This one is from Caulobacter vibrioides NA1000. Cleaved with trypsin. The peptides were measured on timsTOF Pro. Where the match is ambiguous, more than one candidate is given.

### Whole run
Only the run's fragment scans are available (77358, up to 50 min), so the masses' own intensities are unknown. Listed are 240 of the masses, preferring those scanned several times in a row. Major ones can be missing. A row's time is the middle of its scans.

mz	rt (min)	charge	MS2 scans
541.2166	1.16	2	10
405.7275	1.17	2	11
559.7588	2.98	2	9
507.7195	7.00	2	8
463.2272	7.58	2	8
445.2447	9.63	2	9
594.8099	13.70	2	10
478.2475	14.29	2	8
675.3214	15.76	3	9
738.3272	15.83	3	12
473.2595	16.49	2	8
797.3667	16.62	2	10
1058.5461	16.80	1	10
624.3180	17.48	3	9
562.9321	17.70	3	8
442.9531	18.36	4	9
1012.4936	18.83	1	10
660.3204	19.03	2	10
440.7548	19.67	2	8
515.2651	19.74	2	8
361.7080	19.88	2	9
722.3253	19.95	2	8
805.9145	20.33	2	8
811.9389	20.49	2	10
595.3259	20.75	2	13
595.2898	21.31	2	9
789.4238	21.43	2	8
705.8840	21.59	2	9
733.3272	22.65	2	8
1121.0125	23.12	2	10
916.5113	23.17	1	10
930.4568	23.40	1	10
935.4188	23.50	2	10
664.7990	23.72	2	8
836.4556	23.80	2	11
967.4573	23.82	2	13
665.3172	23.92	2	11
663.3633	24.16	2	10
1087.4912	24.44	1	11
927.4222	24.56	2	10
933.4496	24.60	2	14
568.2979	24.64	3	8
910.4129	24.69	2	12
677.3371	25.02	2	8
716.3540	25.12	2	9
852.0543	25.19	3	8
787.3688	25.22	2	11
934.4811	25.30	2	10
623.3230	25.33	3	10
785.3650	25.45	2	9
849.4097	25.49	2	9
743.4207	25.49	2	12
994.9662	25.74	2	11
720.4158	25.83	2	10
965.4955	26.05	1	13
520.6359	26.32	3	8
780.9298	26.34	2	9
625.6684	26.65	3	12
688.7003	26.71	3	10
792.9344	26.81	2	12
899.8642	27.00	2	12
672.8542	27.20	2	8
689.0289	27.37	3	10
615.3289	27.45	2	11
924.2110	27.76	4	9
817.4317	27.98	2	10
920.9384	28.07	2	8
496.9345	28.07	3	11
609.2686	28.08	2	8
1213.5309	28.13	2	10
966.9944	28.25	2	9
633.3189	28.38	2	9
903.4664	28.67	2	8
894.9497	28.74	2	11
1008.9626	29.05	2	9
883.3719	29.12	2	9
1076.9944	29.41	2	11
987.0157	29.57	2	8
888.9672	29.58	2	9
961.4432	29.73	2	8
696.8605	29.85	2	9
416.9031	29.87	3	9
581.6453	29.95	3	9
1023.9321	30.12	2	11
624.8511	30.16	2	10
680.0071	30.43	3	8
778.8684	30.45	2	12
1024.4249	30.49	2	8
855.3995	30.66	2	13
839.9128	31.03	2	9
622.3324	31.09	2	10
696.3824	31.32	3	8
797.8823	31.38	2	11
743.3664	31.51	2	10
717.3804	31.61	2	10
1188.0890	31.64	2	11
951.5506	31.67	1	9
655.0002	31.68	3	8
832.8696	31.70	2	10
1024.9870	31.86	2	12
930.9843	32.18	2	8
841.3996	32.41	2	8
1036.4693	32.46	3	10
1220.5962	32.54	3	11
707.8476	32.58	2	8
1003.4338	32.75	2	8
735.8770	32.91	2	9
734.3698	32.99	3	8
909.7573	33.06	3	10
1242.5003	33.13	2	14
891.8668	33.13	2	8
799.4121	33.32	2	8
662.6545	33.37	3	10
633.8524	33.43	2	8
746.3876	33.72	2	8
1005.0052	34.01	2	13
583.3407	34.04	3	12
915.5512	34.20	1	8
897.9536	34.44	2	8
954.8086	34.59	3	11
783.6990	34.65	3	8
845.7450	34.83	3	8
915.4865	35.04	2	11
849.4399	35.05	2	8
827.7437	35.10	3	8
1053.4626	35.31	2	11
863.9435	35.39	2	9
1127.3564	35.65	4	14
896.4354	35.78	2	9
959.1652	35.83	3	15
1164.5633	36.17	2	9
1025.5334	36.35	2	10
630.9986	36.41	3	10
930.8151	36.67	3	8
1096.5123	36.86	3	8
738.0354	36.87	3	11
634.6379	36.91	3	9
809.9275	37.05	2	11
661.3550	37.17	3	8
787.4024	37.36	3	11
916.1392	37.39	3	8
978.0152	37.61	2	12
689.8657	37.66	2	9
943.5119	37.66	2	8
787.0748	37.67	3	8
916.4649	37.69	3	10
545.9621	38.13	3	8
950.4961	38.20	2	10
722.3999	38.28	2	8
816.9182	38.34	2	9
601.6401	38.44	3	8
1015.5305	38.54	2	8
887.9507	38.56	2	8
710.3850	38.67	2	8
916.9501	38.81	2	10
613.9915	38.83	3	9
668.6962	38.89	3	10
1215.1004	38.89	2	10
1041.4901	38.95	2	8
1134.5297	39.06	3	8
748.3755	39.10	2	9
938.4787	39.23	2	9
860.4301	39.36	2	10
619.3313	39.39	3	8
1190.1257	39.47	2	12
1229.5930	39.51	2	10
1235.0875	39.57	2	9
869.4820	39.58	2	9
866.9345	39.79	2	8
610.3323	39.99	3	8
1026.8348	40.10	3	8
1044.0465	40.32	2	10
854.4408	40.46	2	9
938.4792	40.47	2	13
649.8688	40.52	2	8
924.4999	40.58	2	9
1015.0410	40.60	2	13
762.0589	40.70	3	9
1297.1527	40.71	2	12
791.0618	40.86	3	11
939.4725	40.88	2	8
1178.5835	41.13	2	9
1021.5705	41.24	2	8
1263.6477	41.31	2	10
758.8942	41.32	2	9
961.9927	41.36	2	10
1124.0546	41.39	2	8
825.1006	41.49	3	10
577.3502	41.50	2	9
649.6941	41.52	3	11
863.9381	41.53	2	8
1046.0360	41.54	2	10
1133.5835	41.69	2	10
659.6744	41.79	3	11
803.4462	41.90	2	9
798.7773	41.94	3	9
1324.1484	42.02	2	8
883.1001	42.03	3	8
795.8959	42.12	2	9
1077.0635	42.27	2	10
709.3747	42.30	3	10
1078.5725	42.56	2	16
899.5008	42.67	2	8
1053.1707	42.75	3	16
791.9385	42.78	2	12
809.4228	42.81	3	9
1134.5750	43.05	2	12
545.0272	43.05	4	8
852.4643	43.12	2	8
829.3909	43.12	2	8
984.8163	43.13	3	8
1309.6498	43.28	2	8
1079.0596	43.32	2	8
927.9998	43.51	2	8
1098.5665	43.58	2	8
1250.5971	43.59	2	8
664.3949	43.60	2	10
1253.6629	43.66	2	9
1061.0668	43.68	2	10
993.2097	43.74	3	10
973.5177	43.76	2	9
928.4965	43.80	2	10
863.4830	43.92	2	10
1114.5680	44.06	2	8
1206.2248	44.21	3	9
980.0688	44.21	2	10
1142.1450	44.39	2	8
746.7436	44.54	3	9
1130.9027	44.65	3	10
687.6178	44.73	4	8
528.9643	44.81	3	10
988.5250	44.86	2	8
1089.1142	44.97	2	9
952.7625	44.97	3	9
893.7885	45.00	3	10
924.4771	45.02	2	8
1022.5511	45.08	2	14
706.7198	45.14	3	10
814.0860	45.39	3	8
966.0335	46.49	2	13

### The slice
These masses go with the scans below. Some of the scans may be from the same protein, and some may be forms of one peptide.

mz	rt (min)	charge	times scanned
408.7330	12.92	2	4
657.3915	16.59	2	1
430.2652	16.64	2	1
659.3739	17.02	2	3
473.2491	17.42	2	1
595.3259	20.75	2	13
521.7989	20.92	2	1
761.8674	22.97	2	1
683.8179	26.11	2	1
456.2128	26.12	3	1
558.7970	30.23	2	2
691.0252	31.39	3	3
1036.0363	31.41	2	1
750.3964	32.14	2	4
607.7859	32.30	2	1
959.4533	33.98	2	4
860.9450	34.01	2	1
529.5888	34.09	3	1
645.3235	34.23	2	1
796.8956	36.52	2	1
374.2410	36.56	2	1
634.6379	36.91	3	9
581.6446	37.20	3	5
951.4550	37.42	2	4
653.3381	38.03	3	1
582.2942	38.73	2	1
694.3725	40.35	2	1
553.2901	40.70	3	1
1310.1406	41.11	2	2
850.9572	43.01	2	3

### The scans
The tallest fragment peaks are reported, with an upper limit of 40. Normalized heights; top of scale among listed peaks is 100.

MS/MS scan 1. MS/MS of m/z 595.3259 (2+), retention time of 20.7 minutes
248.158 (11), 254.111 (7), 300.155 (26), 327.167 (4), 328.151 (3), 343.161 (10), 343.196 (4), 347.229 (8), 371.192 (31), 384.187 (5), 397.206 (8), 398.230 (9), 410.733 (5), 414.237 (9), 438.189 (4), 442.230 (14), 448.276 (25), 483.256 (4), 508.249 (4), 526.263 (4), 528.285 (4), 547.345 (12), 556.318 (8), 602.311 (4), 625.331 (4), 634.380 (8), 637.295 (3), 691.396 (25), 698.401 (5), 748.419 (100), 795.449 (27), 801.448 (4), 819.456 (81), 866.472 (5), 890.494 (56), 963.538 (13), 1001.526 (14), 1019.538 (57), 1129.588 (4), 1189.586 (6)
Rank 1: AVEAAGGSVTVTK (confidence 99%)
From: Large ribosomal subunit protein uL15 (rplO, B8H4F3)
Ion assignments: 248.16 [y(2)] | 300.16 [b(3)] | 343.20 [a(4)] | 347.23 [y(3)] | 371.19 [b(4)] | 414.24 [a(5)] | 442.23 [b(5)] | 448.28 [y(4)] | 547.35 [y(5)] | 634.38 [y(6)] | 691.40 [y(7)] | 748.42 [y(8)] | 801.45 [y(9)-H2O] | 819.46 [y(9)] | 890.49 [y(10)] | 1001.53 [y(11)-H2O] | 1019.54 [y(11)]

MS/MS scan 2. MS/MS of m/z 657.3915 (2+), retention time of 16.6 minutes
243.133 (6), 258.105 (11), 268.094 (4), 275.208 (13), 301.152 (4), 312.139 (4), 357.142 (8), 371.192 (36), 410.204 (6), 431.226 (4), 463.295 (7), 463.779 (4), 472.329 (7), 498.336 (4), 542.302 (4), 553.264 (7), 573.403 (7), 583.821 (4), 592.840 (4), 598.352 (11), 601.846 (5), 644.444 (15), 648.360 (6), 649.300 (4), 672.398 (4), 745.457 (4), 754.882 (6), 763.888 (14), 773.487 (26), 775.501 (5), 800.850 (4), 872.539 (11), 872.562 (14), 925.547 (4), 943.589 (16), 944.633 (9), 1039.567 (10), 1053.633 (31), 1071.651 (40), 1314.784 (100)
Rank 1: LEQAVEAGKIKK (confidence 99%)
From: Large ribosomal subunit protein uL15 (rplO, B8H4F3)
Ion assignments: 243.13 [b(2)] | 275.21 [y(2)] | 371.19 [b(3)] | 463.30 [y(9)-H2O²⁺] | 463.78 [y(9)-NH3²⁺] | 573.40 [y(5)] | 644.44 [y(6)] | 773.49 [y(7)] | 872.56 [y(8)] | 943.59 [y(9)] | 1039.57 [b(10)] | 1053.63 [y(10)-H2O] | 1071.65 [y(10)]

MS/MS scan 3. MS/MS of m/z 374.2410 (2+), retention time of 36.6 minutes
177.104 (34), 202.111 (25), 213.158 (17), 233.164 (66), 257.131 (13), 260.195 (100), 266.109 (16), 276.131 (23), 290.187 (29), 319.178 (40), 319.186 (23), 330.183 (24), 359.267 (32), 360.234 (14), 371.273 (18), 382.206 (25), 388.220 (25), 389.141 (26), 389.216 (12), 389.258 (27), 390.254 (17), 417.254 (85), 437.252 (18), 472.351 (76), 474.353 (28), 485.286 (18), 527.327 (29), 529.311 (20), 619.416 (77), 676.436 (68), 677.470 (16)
Rank 1: AGFLVLK (confidence 99%)
From: D-xylonate dehydratase (xylD, Q9A9Z2)
Ion assignments: 260.20 [y(2)] | 276.13 [b(3)] | 359.27 [y(3)] | 389.22 [b(4)] | 472.35 [y(4)] | 619.42 [y(5)] | 676.44 [y(6)]

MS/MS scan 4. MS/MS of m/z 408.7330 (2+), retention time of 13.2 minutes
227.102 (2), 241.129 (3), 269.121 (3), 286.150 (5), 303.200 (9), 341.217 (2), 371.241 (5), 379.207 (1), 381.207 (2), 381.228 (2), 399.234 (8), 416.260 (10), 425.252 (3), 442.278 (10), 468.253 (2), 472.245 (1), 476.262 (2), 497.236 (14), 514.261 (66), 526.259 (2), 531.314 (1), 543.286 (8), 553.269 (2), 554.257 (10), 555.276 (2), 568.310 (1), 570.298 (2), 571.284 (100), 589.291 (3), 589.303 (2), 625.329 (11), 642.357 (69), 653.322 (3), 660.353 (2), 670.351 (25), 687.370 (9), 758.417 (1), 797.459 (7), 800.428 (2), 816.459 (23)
Rank 1: RELDGVK (confidence 99%)
From: Large ribosomal subunit protein uL15 (rplO, B8H4F3)
Ion assignments: 269.12 [b(2)-NH3] | 286.15 [b(2)] | 303.20 [y(3)] | 371.24 [a(3)] | 381.23 [b(3)-H2O] | 399.23 [b(3)] | 497.24 [b(4)-NH3] | 514.26 [b(4)] | 531.31 [y(5)] | 543.29 [a(5)] | 553.27 [b(5)-H2O] | 554.26 [b(5)-NH3] | 571.28 [b(5)] | 642.36 [a(6)] | 653.32 [b(6)-NH3] | 660.35 [y(6)] | 670.35 [b(6)] | 816.46 [precursor]

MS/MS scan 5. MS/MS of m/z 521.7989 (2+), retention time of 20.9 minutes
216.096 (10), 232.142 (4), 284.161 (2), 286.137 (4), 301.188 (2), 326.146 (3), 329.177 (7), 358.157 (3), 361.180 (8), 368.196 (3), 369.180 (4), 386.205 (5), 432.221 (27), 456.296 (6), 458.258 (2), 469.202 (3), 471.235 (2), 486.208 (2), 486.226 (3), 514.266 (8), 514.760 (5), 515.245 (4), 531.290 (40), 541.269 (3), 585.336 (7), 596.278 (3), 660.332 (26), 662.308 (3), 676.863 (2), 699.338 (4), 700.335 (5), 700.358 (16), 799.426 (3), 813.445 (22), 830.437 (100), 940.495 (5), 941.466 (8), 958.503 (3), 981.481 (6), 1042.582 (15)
Rank 1: TKLN[+0.9840]ELAPR (confidence 80%) / something unlisted (confidence 20%)
From: Large ribosomal subunit protein uL15 (rplO, B8H4F3), if the peptide is right
Ion assignments: 284.16 [y(5)-H2O²⁺] | 456.30 [y(4)] | 458.26 [b(4)] | 585.34 [y(5)] | 700.36 [y(6)] | 813.45 [y(7)] | 1042.58 [precursor]

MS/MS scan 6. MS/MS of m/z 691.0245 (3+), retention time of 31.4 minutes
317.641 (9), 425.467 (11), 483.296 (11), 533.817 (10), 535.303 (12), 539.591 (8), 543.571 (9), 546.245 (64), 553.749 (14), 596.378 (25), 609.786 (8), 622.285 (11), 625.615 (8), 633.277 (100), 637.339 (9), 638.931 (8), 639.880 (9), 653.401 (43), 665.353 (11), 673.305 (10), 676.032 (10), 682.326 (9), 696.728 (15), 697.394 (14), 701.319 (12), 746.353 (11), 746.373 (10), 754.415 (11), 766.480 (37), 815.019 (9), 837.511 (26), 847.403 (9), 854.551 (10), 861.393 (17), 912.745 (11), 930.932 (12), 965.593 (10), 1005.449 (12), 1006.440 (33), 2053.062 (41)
Rank 1: SGKPIIGIAQTGSDISPC[+57.0215]NR (confidence 50%) / SGKPIIGIAQTGSDLSPC[+57.0215]NR (confidence 50%)
Leucine and isoleucine cannot be told apart here.
From: D-xylonate dehydratase (xylD, Q9A9Z2)
Ion assignments (best match): 483.30 [b(5)] | 533.82 [b(11)²⁺] | 546.25 [y(4)] | 553.75 [y(10)²⁺] | 596.38 [b(6)] | 633.28 [y(5)] | 653.40 [b(7)] | 701.32 [y(13)-NH3²⁺] | 746.35 [y(6)] | 754.42 [b(16)-H2O²⁺] | 766.48 [b(8)] | 837.51 [b(9)] | 861.39 [y(7)] | 965.59 [b(10)] | 1005.45 [y(9)]

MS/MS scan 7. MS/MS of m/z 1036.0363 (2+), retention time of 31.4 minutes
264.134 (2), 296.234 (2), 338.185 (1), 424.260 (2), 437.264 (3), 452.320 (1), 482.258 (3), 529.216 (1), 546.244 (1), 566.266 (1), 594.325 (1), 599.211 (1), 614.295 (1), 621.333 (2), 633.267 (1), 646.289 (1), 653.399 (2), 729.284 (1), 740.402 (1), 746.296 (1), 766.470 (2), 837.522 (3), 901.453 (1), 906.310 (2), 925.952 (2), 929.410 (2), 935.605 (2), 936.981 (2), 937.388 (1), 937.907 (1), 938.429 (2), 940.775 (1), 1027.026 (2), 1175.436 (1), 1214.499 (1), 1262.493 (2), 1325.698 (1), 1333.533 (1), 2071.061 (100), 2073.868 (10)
Rank 1: SGKPIIGIAQTGSDISPC[+57.0215]NR (confidence 45%) / SGKPIIGIAQTGSDLSPC[+57.0215]NR (confidence 45%)
Leucine and isoleucine cannot be told apart here.
From: D-xylonate dehydratase (xylD, Q9A9Z2)
Ion assignments (best match): 529.22 [y(4)-NH3] | 546.24 [y(4)] | 633.27 [y(5)] | 653.40 [b(7)] | 766.47 [b(8)] | 837.52 [b(9)] | 1027.03 [precursor-H2O²⁺] | 1325.70 [b(14)] | 2071.06 [precursor]

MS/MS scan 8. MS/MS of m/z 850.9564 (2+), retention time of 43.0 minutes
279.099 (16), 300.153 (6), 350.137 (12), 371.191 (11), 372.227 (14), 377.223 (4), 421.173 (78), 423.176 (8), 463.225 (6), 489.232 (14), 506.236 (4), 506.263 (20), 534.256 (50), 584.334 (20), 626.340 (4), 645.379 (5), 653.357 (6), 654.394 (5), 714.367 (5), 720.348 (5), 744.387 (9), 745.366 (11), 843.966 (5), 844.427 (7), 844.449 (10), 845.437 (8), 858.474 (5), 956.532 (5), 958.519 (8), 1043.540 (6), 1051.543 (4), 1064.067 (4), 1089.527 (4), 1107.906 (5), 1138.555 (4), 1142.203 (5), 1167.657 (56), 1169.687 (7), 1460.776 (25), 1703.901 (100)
Rank 1: AAYDIPLIVNMQPAGK (confidence 90%)
From: D-xylonate dehydratase (xylD, Q9A9Z2)
Ion assignments: 279.10 [internal YD] | 350.14 [internal AYD] | 372.23 [y(4)] | 421.17 [b(4)] | 489.23 [internal YDIP] | 506.26 [a(5)] | 534.26 [b(5)] | 584.33 [y(11)²⁺] | 744.39 [b(7)] | 745.37 [y(7)] | 844.43 [y(8)] | 956.53 [b(9)] | 1167.66 [y(11)]

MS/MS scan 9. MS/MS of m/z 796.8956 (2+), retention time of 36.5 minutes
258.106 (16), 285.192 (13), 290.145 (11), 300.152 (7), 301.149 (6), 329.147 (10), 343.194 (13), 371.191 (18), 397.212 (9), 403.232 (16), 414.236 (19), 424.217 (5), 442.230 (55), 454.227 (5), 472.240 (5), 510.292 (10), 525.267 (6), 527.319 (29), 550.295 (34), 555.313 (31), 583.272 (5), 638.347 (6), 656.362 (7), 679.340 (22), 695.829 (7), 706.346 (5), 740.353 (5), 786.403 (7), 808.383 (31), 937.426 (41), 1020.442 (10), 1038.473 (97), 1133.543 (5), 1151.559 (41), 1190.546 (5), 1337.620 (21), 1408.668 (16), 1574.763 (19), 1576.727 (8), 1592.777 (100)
Rank 1: LAAGEITEEEFIDR (confidence 99%)
From: D-xylonate dehydratase (xylD, Q9A9Z2)
Ion assignments: 258.11 [internal AGE] | 290.15 [y(2)] | 329.15 [internal AAGE] | 371.19 [internal AGEI] | 403.23 [y(3)] | 414.24 [a(5)] | 424.22 [b(5)-H2O] | 442.23 [b(5)] | 527.32 [a(6)] | 550.30 [y(4)] | 555.31 [b(6)] | 638.35 [b(7)-H2O] | 656.36 [b(7)] | 679.34 [y(5)] | 695.83 [y(12)-H2O²⁺] | 740.35 [y(13)²⁺] | 808.38 [y(6)] | 937.43 [y(7)] | 1038.47 [y(8)] | 1133.54 [y(9)-H2O] | 1151.56 [y(9)] | 1190.55 [b(11)] | 1337.62 [y(11)] | 1408.67 [y(12)] | 1592.78 [precursor]

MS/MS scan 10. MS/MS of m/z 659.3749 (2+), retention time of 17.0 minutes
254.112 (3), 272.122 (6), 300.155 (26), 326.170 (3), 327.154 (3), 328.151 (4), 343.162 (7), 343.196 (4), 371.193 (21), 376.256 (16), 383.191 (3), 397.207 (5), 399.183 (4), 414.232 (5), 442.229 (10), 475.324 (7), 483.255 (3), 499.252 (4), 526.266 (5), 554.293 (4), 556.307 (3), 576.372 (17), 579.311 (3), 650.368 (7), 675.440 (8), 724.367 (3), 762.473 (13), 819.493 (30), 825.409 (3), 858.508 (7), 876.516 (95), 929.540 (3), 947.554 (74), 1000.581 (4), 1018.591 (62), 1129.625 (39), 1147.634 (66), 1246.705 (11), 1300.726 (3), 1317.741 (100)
Compared with scan 1, this peptide measures about 128.10 Da heavier. The peaks in common include that scan's b(3), b(4) and b(5). Shifted by that mass: scan 1's y(2) to 376.26 (y(3) here), y(3) to 475.32 (y(4) here), y(4) to 576.37 (y(5) here), y(5) to 675.44 (y(6) here), y(6) to 762.47 (y(7) here).
Rank 1: AVEAAGGSVTVTKK (confidence 99%)
From: Large ribosomal subunit protein uL15 (rplO, B8H4F3)
Ion assignments: 300.16 [b(3)] | 343.20 [a(4)] | 371.19 [b(4)] | 376.26 [y(3)] | 442.23 [b(5)] | 475.32 [y(4)] | 499.25 [b(6)] | 576.37 [y(5)] | 650.37 [precursor-H2O²⁺] | 675.44 [y(6)] | 724.37 [b(9)-H2O] | 762.47 [y(7)] | 819.49 [y(8)] | 825.41 [b(10)-H2O] | 858.51 [y(9)-H2O] | 876.52 [y(9)] | 929.54 [y(10)-H2O] | 947.55 [y(10)] | 1000.58 [y(11)-H2O] | 1018.59 [y(11)] | 1129.63 [y(12)-H2O] | 1147.63 [y(12)] | 1246.71 [y(13)] | 1317.74 [precursor]

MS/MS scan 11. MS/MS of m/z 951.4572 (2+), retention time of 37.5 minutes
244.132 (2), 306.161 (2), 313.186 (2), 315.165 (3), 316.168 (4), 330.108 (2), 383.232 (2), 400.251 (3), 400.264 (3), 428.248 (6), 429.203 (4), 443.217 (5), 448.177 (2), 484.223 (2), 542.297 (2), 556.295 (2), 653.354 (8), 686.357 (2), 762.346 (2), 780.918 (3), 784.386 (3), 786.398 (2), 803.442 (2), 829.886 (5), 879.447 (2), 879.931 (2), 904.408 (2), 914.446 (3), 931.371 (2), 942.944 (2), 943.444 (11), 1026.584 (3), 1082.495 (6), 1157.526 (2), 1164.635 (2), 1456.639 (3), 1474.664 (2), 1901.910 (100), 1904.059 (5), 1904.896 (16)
Rank 1: SGVAINGFEGGQ[+0.9840]MPLHMR (confidence 55%) / SGVAIN[+0.9840]GFEGGQMPLHMR (confidence 35%)
The site of the modification is ambiguous.
From: Large ribosomal subunit protein uL15 (rplO, B8H4F3)
Ion assignments (best match): 244.13 [b(3)] | 306.16 [y(2)] | 315.17 [b(4)] | 400.25 [a(5)] | 428.25 [b(5)] | 443.22 [y(3)] | 542.30 [b(6)] | 556.30 [y(4)] | 653.35 [y(5)] | 784.39 [y(6)] | 829.89 [y(15)²⁺] | 914.45 [b(10)-H2O] | 942.94 [precursor-NH3²⁺] | 1456.64 [y(13)-H2O] | 1474.66 [y(13)]

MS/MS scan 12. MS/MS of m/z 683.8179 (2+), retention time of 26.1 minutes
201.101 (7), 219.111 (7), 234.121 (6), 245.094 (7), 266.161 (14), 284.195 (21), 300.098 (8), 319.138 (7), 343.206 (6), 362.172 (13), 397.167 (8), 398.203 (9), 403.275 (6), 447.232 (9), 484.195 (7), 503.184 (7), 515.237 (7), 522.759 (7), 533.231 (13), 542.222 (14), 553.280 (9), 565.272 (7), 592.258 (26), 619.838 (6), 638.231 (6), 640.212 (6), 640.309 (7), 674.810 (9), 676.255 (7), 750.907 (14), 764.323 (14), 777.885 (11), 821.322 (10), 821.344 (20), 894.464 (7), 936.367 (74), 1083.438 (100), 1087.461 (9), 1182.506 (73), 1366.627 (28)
Rank 1: AIVFDGSDDYHK (confidence 99%)
From: D-xylonate dehydratase (xylD, Q9A9Z2)
Ion assignments: 266.16 [y(2)-H2O] | 284.20 [b(3)] | 362.17 [internal VFD] | 447.23 [y(3)] | 542.22 [y(9)²⁺] | 674.81 [precursor-H2O²⁺] | 764.32 [y(6)] | 821.34 [y(7)] | 936.37 [y(8)] | 1083.44 [y(9)] | 1182.51 [y(10)] | 1366.63 [precursor]

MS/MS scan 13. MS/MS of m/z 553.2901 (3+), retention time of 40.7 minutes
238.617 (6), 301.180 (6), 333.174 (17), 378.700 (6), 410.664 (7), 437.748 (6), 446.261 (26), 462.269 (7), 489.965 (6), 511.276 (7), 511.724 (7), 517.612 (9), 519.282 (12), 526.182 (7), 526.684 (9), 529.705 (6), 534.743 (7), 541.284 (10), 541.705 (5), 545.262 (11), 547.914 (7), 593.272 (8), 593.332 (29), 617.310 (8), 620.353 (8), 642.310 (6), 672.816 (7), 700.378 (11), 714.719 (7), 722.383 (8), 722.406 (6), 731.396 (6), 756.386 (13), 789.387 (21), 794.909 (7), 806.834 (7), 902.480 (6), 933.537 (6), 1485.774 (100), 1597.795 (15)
Rank 1: ATSERPFLYFLADK (confidence 99%)
From: histidine kinase (CCNA_02842, A0A0H3CAU7)
Ion assignments: 333.17 [y(3)] | 378.70 [y(6)²⁺] | 446.26 [y(4)] | 545.26 [b(5)] | 593.33 [y(5)] | 642.31 [b(6)] | 756.39 [y(6)] | 789.39 [b(7)] | 902.48 [b(8)] | 1485.77 [y(12)]

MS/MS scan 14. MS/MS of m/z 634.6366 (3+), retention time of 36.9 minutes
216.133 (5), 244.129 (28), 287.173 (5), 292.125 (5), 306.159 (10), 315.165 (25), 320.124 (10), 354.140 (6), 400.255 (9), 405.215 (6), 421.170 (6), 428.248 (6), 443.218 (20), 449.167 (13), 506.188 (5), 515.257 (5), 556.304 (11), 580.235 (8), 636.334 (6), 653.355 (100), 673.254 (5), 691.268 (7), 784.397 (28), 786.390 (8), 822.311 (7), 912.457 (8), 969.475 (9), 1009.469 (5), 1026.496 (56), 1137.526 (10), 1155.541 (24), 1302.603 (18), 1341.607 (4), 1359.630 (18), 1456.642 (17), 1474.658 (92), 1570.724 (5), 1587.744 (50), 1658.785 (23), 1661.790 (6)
Rank 1: SGVAIN[+0.9840]GFEGGQMPLHMR (confidence 98%)
From: Large ribosomal subunit protein uL15 (rplO, B8H4F3)
Ion assignments: 216.13 [a(3)] | 244.13 [b(3)] | 287.17 [a(4)] | 306.16 [y(2)] | 315.17 [b(4)] | 320.12 [internal N[+0.9840]GF] | 400.26 [a(5)] | 428.25 [b(5)] | 443.22 [y(3)] | 449.17 [internal N[+0.9840]GFE] | 556.30 [y(4)] | 636.33 [y(5)-NH3] | 653.36 [y(5)] | 784.40 [y(6)] | 912.46 [y(7)] | 969.48 [y(8)] | 1009.47 [y(9)-NH3] | 1026.50 [y(9)] | 1137.53 [y(10)-H2O] | 1155.54 [y(10)] | 1302.60 [y(11)] | 1341.61 [y(12)-H2O] | 1359.63 [y(12)] | 1456.64 [y(13)-H2O] | 1474.66 [y(13)] | 1570.72 [y(14)-NH3] | 1587.74 [y(14)] | 1658.79 [y(15)]

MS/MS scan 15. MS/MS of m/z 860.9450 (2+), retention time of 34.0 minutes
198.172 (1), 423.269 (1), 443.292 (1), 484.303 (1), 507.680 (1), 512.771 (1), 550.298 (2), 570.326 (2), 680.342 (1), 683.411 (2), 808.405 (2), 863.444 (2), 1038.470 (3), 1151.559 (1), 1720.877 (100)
Against scan 9, this peptide measures about 128.10 Da heavier. Recurring here: scan 9's y(4), y(8) and y(9). Moved by the same mass: scan 9's b(5) to 570.33 (b(6) here), b(6) to 683.41 (b(7) here).
Rank 1: KLAAGEITEEEFIDR (confidence 60%) / something unlisted (confidence 40%)
From: D-xylonate dehydratase (xylD, Q9A9Z2), if the peptide is right
Ion assignments: 423.27 [b(5)-H2O] | 512.77 [b(10)-H2O²⁺] | 550.30 [y(4)] | 570.33 [b(6)] | 683.41 [b(7)] | 1038.47 [y(8)] | 1151.56 [y(9)] | 1720.88 [precursor]

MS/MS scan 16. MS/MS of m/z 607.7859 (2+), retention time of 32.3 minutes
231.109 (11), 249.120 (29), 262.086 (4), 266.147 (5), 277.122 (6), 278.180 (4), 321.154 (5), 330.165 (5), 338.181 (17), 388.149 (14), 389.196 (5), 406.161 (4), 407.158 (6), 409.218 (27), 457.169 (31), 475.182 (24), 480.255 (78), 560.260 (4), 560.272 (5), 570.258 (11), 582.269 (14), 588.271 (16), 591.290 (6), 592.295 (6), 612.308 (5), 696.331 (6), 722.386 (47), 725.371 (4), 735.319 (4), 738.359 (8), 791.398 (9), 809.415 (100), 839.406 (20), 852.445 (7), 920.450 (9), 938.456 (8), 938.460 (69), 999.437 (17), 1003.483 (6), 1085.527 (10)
Rank 1: EFESLEAAYR (confidence 99%)
From: histidine kinase (CCNA_02842, A0A0H3CAU7)
Ion assignments: 249.12 [a(2)] | 277.12 [b(2)] | 321.15 [y(2)-NH3] | 330.17 [internal ESL] | 338.18 [y(2)] | 388.15 [b(3)-H2O] | 406.16 [b(3)] | 409.22 [y(3)] | 475.18 [b(4)-H2O] | 480.26 [y(4)] | 588.27 [b(5)-H2O] | 591.29 [y(5)-H2O] | 722.39 [y(6)] | 735.32 [b(6)] | 791.40 [y(7)-H2O] | 809.42 [y(7)] | 920.45 [y(8)-H2O] | 938.46 [y(8)] | 1085.53 [y(9)]

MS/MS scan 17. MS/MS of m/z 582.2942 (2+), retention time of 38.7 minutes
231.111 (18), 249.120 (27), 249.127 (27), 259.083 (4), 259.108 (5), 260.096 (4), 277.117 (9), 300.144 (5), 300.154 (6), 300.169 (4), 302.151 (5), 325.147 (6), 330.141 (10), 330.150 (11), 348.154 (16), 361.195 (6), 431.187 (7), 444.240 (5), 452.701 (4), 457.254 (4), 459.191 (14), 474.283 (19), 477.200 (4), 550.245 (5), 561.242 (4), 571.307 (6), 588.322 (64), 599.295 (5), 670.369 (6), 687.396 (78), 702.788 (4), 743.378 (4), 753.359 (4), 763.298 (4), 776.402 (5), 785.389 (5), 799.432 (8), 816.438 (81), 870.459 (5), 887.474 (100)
Rank 1: EFAEVNLWR (confidence 99%)
From: Large ribosomal subunit protein uL15 (rplO, B8H4F3)
Ion assignments: 249.12 [a(2)] | 259.11 [b(2)-H2O] | 277.12 [b(2)] | 300.15 [internal AEV] | 300.17 [internal LW] | 330.14 [b(3)-H2O] | 348.15 [b(3)] | 361.20 [y(2)] | 444.24 [y(7)²⁺] | 457.25 [y(3)-NH3] | 459.19 [b(4)-H2O] | 474.28 [y(3)] | 477.20 [b(4)] | 571.31 [y(4)-NH3] | 588.32 [y(4)] | 670.37 [y(5)-NH3] | 687.40 [y(5)] | 785.39 [b(7)-H2O] | 816.44 [y(6)] | 870.46 [y(7)-NH3] | 887.47 [y(7)]

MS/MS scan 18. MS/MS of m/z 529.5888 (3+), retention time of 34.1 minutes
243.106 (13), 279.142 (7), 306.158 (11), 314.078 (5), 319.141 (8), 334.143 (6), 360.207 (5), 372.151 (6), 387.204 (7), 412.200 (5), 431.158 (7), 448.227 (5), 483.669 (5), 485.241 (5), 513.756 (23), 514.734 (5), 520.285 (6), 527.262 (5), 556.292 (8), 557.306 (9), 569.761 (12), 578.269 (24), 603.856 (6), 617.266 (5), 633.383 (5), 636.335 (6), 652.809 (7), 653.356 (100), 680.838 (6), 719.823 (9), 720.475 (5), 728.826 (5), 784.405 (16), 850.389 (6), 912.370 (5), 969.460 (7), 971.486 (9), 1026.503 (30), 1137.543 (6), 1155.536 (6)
Compared with scan 14, this peptide measures about 315.14 Da lighter. Shared peaks include that scan's y(2), y(4), y(5), y(6), y(8), y(9) and y(10).
Rank 1: INGFEGGQMPLHMR (confidence 99%)
From: Large ribosomal subunit protein uL15 (rplO, B8H4F3)
Ion assignments: 306.16 [y(2)] | 319.14 [internal NGF] | 372.15 [internal EGGQ] | 485.24 [y(8)²⁺] | 513.76 [y(9)²⁺] | 556.29 [y(4)] | 569.76 [y(10)-NH3²⁺] | 578.27 [y(10)²⁺] | 636.34 [y(5)-NH3] | 653.36 [y(5)] | 728.83 [y(13)-NH3²⁺] | 784.41 [y(6)] | 969.46 [y(8)] | 1026.50 [y(9)] | 1137.54 [y(10)-H2O] | 1155.54 [y(10)]

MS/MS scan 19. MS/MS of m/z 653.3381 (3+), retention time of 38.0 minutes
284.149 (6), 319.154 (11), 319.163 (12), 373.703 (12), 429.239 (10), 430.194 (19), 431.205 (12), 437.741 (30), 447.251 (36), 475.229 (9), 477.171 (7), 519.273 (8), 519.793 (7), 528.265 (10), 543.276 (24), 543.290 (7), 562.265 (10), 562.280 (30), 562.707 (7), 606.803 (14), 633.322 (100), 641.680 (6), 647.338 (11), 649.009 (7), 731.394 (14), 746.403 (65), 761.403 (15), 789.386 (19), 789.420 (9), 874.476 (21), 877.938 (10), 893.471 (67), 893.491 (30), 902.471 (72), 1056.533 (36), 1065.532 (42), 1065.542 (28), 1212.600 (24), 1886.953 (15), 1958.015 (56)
Against scan 13, the neutral mass is about 300.14 Da heavier. The peaks in common include scan 13's b(7) and b(8). Shifted by that mass: scan 13's y(3) to 633.32 (y(6) here), y(4) to 746.40 (y(7) here), y(5) to 893.47 (y(8) here), y(6) to 1056.53 (y(9) here).
Rank 1: ATSERPFLYFLADKDGK (confidence 99%)
From: histidine kinase (CCNA_02842, A0A0H3CAU7)
Ion assignments: 319.16 [y(3)] | 373.70 [y(7)²⁺] | 429.24 [y(4)-H2O] | 430.19 [internal ADKD] | 447.25 [y(4)] | 562.28 [y(5)] | 606.80 [b(10)²⁺] | 633.32 [y(6)] | 647.34 [precursor-H2O³⁺] | 746.40 [y(7)] | 789.39 [b(7)] | 874.48 [a(8)] | 877.94 [b(15)²⁺] | 893.47 [y(8)] | 902.47 [b(8)] | 1056.53 [y(9)] | 1065.53 [b(9)] | 1212.60 [b(10)] | 1886.95 [y(16)]

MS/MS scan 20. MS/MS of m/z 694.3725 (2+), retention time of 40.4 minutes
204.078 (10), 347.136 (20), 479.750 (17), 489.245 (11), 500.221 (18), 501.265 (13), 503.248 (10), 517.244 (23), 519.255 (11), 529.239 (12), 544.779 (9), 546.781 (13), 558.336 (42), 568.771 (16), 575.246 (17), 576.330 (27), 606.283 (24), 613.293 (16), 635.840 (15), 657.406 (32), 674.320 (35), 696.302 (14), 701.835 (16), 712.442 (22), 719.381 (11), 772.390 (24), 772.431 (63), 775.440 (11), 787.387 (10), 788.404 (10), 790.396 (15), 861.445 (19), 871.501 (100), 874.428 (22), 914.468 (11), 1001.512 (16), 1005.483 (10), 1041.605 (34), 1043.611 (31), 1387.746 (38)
Rank 1: SMQGLVDVVNAVR (confidence 90%)
From: histidine kinase (CCNA_02842, A0A0H3CAU7)
Ion assignments: 347.14 [b(3)] | 500.22 [b(5)-NH3] | 517.24 [b(5)] | 558.34 [y(5)] | 576.33 [y(11)-H2O²⁺] | 657.41 [y(6)] | 772.43 [y(7)] | 871.50 [y(8)] | 1041.61 [y(10)] | 1387.75 [precursor]

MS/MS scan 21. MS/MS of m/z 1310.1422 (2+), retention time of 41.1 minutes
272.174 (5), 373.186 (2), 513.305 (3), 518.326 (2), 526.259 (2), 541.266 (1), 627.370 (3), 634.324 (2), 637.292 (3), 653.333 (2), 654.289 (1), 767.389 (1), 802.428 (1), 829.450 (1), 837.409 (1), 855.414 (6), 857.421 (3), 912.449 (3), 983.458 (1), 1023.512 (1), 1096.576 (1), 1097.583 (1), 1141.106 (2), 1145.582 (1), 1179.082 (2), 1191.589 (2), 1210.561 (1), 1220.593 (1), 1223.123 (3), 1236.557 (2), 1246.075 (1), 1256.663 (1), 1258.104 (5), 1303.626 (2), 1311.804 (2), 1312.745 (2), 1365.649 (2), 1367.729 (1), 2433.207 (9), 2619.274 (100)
Rank 1: not identified

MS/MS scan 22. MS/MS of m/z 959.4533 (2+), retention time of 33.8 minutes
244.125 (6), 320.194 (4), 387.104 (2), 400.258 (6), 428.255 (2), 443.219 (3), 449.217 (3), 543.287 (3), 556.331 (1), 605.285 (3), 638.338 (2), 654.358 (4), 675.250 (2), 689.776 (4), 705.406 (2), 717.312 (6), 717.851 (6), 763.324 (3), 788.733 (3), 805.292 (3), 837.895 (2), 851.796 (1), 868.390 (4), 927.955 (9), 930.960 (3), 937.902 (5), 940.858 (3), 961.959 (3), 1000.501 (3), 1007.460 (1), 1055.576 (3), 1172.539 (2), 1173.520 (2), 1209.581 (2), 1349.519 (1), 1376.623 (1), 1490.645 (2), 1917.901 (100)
Rank 1: SGVAINGFEGGQ[+0.9840]M[+15.9949]PLHMR (confidence 50%) / SGVAIN[+0.9840]GFEGGQM[+15.9949]PLHMR (confidence 15%) / something unlisted (confidence 35%)
The site of the modification is ambiguous.
From: Large ribosomal subunit protein uL15 (rplO, B8H4F3), if the peptide is right
Ion assignments (best match): 244.13 [b(3)] | 400.26 [a(5)] | 428.26 [b(5)] | 443.22 [y(3)] | 837.90 [y(15)²⁺] | 1172.54 [y(10)] | 1376.62 [y(12)] | 1490.65 [y(13)] | 1917.90 [precursor]

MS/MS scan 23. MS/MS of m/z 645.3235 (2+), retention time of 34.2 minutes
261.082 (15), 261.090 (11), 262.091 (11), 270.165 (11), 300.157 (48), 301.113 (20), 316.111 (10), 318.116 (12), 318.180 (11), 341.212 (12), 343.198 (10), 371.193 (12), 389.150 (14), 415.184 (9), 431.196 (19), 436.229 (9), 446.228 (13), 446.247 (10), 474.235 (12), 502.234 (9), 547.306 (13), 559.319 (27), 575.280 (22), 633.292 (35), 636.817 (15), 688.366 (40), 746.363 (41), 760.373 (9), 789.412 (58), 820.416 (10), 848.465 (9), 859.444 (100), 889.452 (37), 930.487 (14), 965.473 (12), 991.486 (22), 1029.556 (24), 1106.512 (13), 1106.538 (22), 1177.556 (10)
Rank 1: MEVALIDAENGK (confidence 99%)
From: histidine kinase (CCNA_02842, A0A0H3CAU7)
Ion assignments: 261.09 [b(2)] | 301.11 [internal ENG] | 316.11 [internal DAE] | 318.18 [y(3)] | 431.20 [b(4)] | 633.29 [y(6)] | 636.82 [precursor-NH3²⁺] | 746.36 [y(7)] | 859.44 [y(8)] | 930.49 [y(9)] | 1029.56 [y(10)]
Likely also present: LADMATELEAAR, 2+, precursor 645.82. Ions: 300.16 [b(3)] | 502.23 [b(5)] | 559.32 [y(5)] | 688.37 [y(6)] | 789.41 [y(7)] | 991.49 [y(9)] | 1106.51 [y(10)] | 1177.56 [y(11)]

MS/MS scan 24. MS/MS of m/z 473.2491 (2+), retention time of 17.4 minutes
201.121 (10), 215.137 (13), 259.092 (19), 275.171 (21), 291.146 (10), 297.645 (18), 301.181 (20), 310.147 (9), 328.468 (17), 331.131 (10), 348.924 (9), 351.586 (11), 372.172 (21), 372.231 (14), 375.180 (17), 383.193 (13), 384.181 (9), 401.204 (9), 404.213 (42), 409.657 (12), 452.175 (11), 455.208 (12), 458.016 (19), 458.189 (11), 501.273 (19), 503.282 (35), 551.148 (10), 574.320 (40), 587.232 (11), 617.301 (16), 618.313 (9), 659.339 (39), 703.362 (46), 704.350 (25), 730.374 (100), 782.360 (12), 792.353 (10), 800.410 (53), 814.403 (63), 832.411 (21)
Rank 1: LEQ[+0.9840]AVEAGK (confidence 99%)
From: Large ribosomal subunit protein uL15 (rplO, B8H4F3)
Ion assignments: 215.14 [a(2)] | 275.17 [y(3)] | 372.17 [b(3)] | 404.21 [y(4)] | 503.28 [y(5)] | 574.32 [y(6)] | 703.36 [y(7)] | 782.36 [b(8)-NH3] | 832.41 [y(8)]

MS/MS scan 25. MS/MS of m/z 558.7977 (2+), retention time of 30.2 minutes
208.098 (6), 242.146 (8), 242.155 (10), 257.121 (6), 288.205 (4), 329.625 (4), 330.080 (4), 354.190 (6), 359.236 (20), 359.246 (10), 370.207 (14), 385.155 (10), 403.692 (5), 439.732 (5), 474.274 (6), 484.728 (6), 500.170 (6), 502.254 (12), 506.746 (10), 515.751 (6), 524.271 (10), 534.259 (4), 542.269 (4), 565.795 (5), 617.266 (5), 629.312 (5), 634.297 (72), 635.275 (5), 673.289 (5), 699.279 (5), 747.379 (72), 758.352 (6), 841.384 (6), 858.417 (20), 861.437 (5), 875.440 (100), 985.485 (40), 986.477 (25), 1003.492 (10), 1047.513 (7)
Rank 1: LQQLC[+57.0215]DALR (confidence 99%)
From: Nickel-responsive regulator NikR (CCNA_01902, A0A0H3C7P4)
Ion assignments: 242.15 [b(2)] | 288.21 [y(2)] | 359.24 [y(3)] | 370.21 [b(3)] | 474.27 [y(4)] | 502.25 [y(8)²⁺] | 617.27 [y(5)-NH3] | 634.30 [y(5)] | 747.38 [y(6)] | 758.35 [b(6)] | 858.42 [y(7)-NH3] | 875.44 [y(7)] | 985.49 [y(8)-H2O] | 986.48 [y(8)-NH3] | 1003.49 [y(8)]

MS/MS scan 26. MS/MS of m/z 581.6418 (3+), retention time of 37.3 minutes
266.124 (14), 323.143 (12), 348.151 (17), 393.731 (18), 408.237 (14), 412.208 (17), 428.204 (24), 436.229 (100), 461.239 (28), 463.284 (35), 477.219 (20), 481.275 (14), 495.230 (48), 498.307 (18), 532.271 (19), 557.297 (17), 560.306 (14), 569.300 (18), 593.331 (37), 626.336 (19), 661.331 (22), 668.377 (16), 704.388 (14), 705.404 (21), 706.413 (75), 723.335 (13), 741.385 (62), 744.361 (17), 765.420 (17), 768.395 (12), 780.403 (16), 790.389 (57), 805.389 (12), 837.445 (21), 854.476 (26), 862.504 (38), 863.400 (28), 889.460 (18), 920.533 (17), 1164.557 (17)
Rank 1: AHASQLDTGGVLEFAVK (confidence 90%)
From: D-xylonate dehydratase (xylD, Q9A9Z2)
Ion assignments: 461.24 [internal LEFA] | 477.22 [b(5)-H2O] | 495.23 [b(5)] | 593.33 [y(5)] | 706.41 [y(6)] | 723.34 [b(7)] | 790.39 [b(16)-NH3²⁺] | 862.50 [y(8)] | 863.40 [b(9)-H2O]

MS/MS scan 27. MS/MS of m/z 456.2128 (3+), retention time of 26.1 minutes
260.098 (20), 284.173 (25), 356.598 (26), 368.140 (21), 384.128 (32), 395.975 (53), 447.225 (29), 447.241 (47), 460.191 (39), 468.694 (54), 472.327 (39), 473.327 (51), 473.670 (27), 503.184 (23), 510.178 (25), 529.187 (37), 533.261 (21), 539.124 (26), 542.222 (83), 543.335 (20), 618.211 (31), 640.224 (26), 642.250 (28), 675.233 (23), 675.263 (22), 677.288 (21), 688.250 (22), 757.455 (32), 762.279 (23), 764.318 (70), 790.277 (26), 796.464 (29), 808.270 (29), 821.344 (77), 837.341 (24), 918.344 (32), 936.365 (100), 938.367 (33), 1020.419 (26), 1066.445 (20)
Same neutral mass as scan 12, in a different charge state and at about the same time. Shared peaks include scan 12's y(3), y(6), y(7), y(8) and y(9)²⁺.
Rank 1: AIVFDGSDDYHK (confidence 99%)
From: D-xylonate dehydratase (xylD, Q9A9Z2)
Ion assignments: 284.17 [y(2)] | 447.24 [y(3)] | 468.69 [y(8)²⁺] | 542.22 [y(9)²⁺] | 677.29 [y(5)] | 764.32 [y(6)] | 821.34 [y(7)] | 918.34 [y(8)-H2O] | 936.37 [y(8)]

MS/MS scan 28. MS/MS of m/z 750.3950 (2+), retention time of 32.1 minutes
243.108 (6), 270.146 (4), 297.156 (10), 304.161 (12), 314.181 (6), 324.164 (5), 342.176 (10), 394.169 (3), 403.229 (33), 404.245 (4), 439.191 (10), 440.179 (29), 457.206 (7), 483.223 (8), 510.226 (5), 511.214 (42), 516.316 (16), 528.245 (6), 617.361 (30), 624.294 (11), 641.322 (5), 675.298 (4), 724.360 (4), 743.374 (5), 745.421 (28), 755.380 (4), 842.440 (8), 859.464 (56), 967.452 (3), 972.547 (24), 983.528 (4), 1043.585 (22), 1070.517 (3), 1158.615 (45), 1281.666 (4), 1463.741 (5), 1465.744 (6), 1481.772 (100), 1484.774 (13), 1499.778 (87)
Rank 1: QGGVDALNQTIVER (confidence 99%)
From: histidine kinase (CCNA_02842, A0A0H3CAU7)
Ion assignments: 243.11 [b(3)] | 304.16 [y(2)] | 314.18 [a(4)] | 324.16 [b(4)-H2O] | 342.18 [b(4)] | 403.23 [y(3)] | 439.19 [b(5)-H2O] | 440.18 [b(5)-NH3] | 457.21 [b(5)] | 510.23 [b(6)-H2O] | 511.21 [b(6)-NH3] | 516.32 [y(4)] | 528.25 [b(6)] | 617.36 [y(5)] | 624.29 [b(7)-NH3] | 641.32 [b(7)] | 745.42 [y(6)] | 755.38 [b(8)] | 842.44 [y(7)-NH3] | 859.46 [y(7)] | 967.45 [b(10)-NH3] | 972.55 [y(8)] | 1043.59 [y(9)] | 1158.62 [y(10)] | 1499.78 [precursor]

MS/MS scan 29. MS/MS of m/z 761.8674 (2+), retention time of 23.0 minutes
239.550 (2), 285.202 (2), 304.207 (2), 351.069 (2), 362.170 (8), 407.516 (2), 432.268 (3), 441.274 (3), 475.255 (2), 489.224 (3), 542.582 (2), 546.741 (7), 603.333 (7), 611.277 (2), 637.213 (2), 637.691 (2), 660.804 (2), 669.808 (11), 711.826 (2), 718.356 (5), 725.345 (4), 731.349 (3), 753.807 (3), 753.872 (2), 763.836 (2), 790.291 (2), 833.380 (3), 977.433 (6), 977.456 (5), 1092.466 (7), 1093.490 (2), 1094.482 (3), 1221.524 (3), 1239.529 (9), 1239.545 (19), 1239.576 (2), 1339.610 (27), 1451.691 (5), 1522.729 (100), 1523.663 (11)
Compared with scan 12, this peptide measures about 156.10 Da heavier. Moved by the same mass: scan 12's y(3) to 603.33 (y(4) here), y(7) to 977.43 (y(8) here), y(8) to 1092.47 (y(9) here), y(9) to 1239.55 (y(10) here).
Rank 1: AIVFDGSDDYHKR (confidence 99%)
From: D-xylonate dehydratase (xylD, Q9A9Z2)
Ion assignments: 285.20 [y(2)-H2O] | 362.17 [internal VFD] | 475.26 [internal IVFD] | 489.22 [y(8)²⁺] | 546.74 [y(9)²⁺] | 603.33 [y(4)] | 611.28 [y(10)-H2O²⁺] | 660.80 [y(11)-H2O²⁺] | 669.81 [y(11)²⁺] | 718.36 [y(5)] | 833.38 [y(6)] | 977.43 [y(8)] | 1092.47 [y(9)] | 1221.52 [y(10)-H2O] | 1239.55 [y(10)] | 1451.69 [y(12)] | 1522.73 [precursor]

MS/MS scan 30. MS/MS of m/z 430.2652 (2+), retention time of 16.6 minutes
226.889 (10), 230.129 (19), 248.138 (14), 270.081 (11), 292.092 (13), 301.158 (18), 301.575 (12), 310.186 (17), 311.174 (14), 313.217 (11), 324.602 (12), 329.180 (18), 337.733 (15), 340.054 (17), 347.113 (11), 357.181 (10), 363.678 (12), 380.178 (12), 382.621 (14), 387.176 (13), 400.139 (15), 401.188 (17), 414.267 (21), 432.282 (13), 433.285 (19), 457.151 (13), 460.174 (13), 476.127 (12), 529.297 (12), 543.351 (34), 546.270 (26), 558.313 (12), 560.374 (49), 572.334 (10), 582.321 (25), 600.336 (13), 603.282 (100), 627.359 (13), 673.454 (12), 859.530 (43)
Rank 1: GEIKTALK (confidence 99%)
From: Large ribosomal subunit protein uL15 (rplO, B8H4F3)
Ion assignments: 414.27 [y(4)-H2O] | 432.28 [y(4)] | 529.30 [b(5)] | 543.35 [y(5)-NH3] | 560.37 [y(5)] | 582.32 [b(6)-H2O] | 600.34 [b(6)] | 673.45 [y(6)]

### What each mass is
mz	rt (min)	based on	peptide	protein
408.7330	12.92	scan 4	RELDGVK	rplO
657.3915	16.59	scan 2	LEQAVEAGKIKK	rplO
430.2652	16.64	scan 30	GEIKTALK	rplO
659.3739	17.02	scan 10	AVEAAGGSVTVTKK	rplO
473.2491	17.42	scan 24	LEQ[+0.9840]AVEAGK	rplO
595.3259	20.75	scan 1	AVEAAGGSVTVTK	rplO
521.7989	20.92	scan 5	TKLN[+0.9840]ELAPR (uncertain)	rplO, if the peptide is right
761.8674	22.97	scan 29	AIVFDGSDDYHKR	xylD
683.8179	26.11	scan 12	AIVFDGSDDYHK	xylD
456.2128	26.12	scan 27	AIVFDGSDDYHK	xylD
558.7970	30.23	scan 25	LQQLC[+57.0215]DALR	Nickel-responsive regulator NikR (A0A0H3C7P4)
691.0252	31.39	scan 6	SGKPIIGIAQTGSDISPC[+57.0215]NR (I or L uncertain)	xylD
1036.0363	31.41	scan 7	SGKPIIGIAQTGSDISPC[+57.0215]NR (I or L uncertain)	xylD
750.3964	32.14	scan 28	QGGVDALNQTIVER	histidine kinase (A0A0H3CAU7)
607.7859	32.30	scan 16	EFESLEAAYR	histidine kinase (A0A0H3CAU7)
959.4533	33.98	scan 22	SGVAINGFEGGQ[+0.9840]M[+15.9949]PLHMR (only a guess)	rplO, if the peptide is right
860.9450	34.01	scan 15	KLAAGEITEEEFIDR (uncertain)	xylD, if the peptide is right
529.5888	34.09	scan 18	INGFEGGQMPLHMR	rplO
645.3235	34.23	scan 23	MEVALIDAENGK	histidine kinase (A0A0H3CAU7)
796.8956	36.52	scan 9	LAAGEITEEEFIDR	xylD
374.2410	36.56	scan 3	AGFLVLK	xylD
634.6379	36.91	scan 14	SGVAIN[+0.9840]GFEGGQMPLHMR	rplO
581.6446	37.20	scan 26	AHASQLDTGGVLEFAVK	xylD
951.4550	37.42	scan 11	SGVAINGFEGGQ[+0.9840]MPLHMR (site uncertain)	rplO
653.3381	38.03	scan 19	ATSERPFLYFLADKDGK	histidine kinase (A0A0H3CAU7)
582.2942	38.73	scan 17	EFAEVNLWR	rplO
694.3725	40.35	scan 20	SMQGLVDVVNAVR	histidine kinase (A0A0H3CAU7)
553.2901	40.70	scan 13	ATSERPFLYFLADK	histidine kinase (A0A0H3CAU7)
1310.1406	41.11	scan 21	unassigned	-
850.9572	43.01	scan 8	AAYDIPLIVNMQPAGK	xylD

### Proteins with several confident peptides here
- Scans 1, 2, 4, 10, 11, 14, 17, 18, 24 and 30: 9 peptides of Large ribosomal subunit protein uL15 (rplO, B8H4F3). These scans cover residues 43-60, 73-93, 110-116, 121-128 and 141-154 of its 161 residues. Scans 5 and 22 may belong here too.
- Scans 3, 6, 7, 8, 9, 12, 26, 27 and 29: 7 peptides of D-xylonate dehydratase (xylD, Q9A9Z2). These scans cover residues 47-66, 181-194, 306-321, 384-390, 426-438 and 566-582 of its 595 residues. Scan 15 may belong here too.
- Scans 13, 16, 19, 20, 23 and 28: 6 peptides of histidine kinase (CCNA_02842, A0A0H3CAU7). These scans cover residues 52-92, 190-202 and 262-273 of its 468 residues.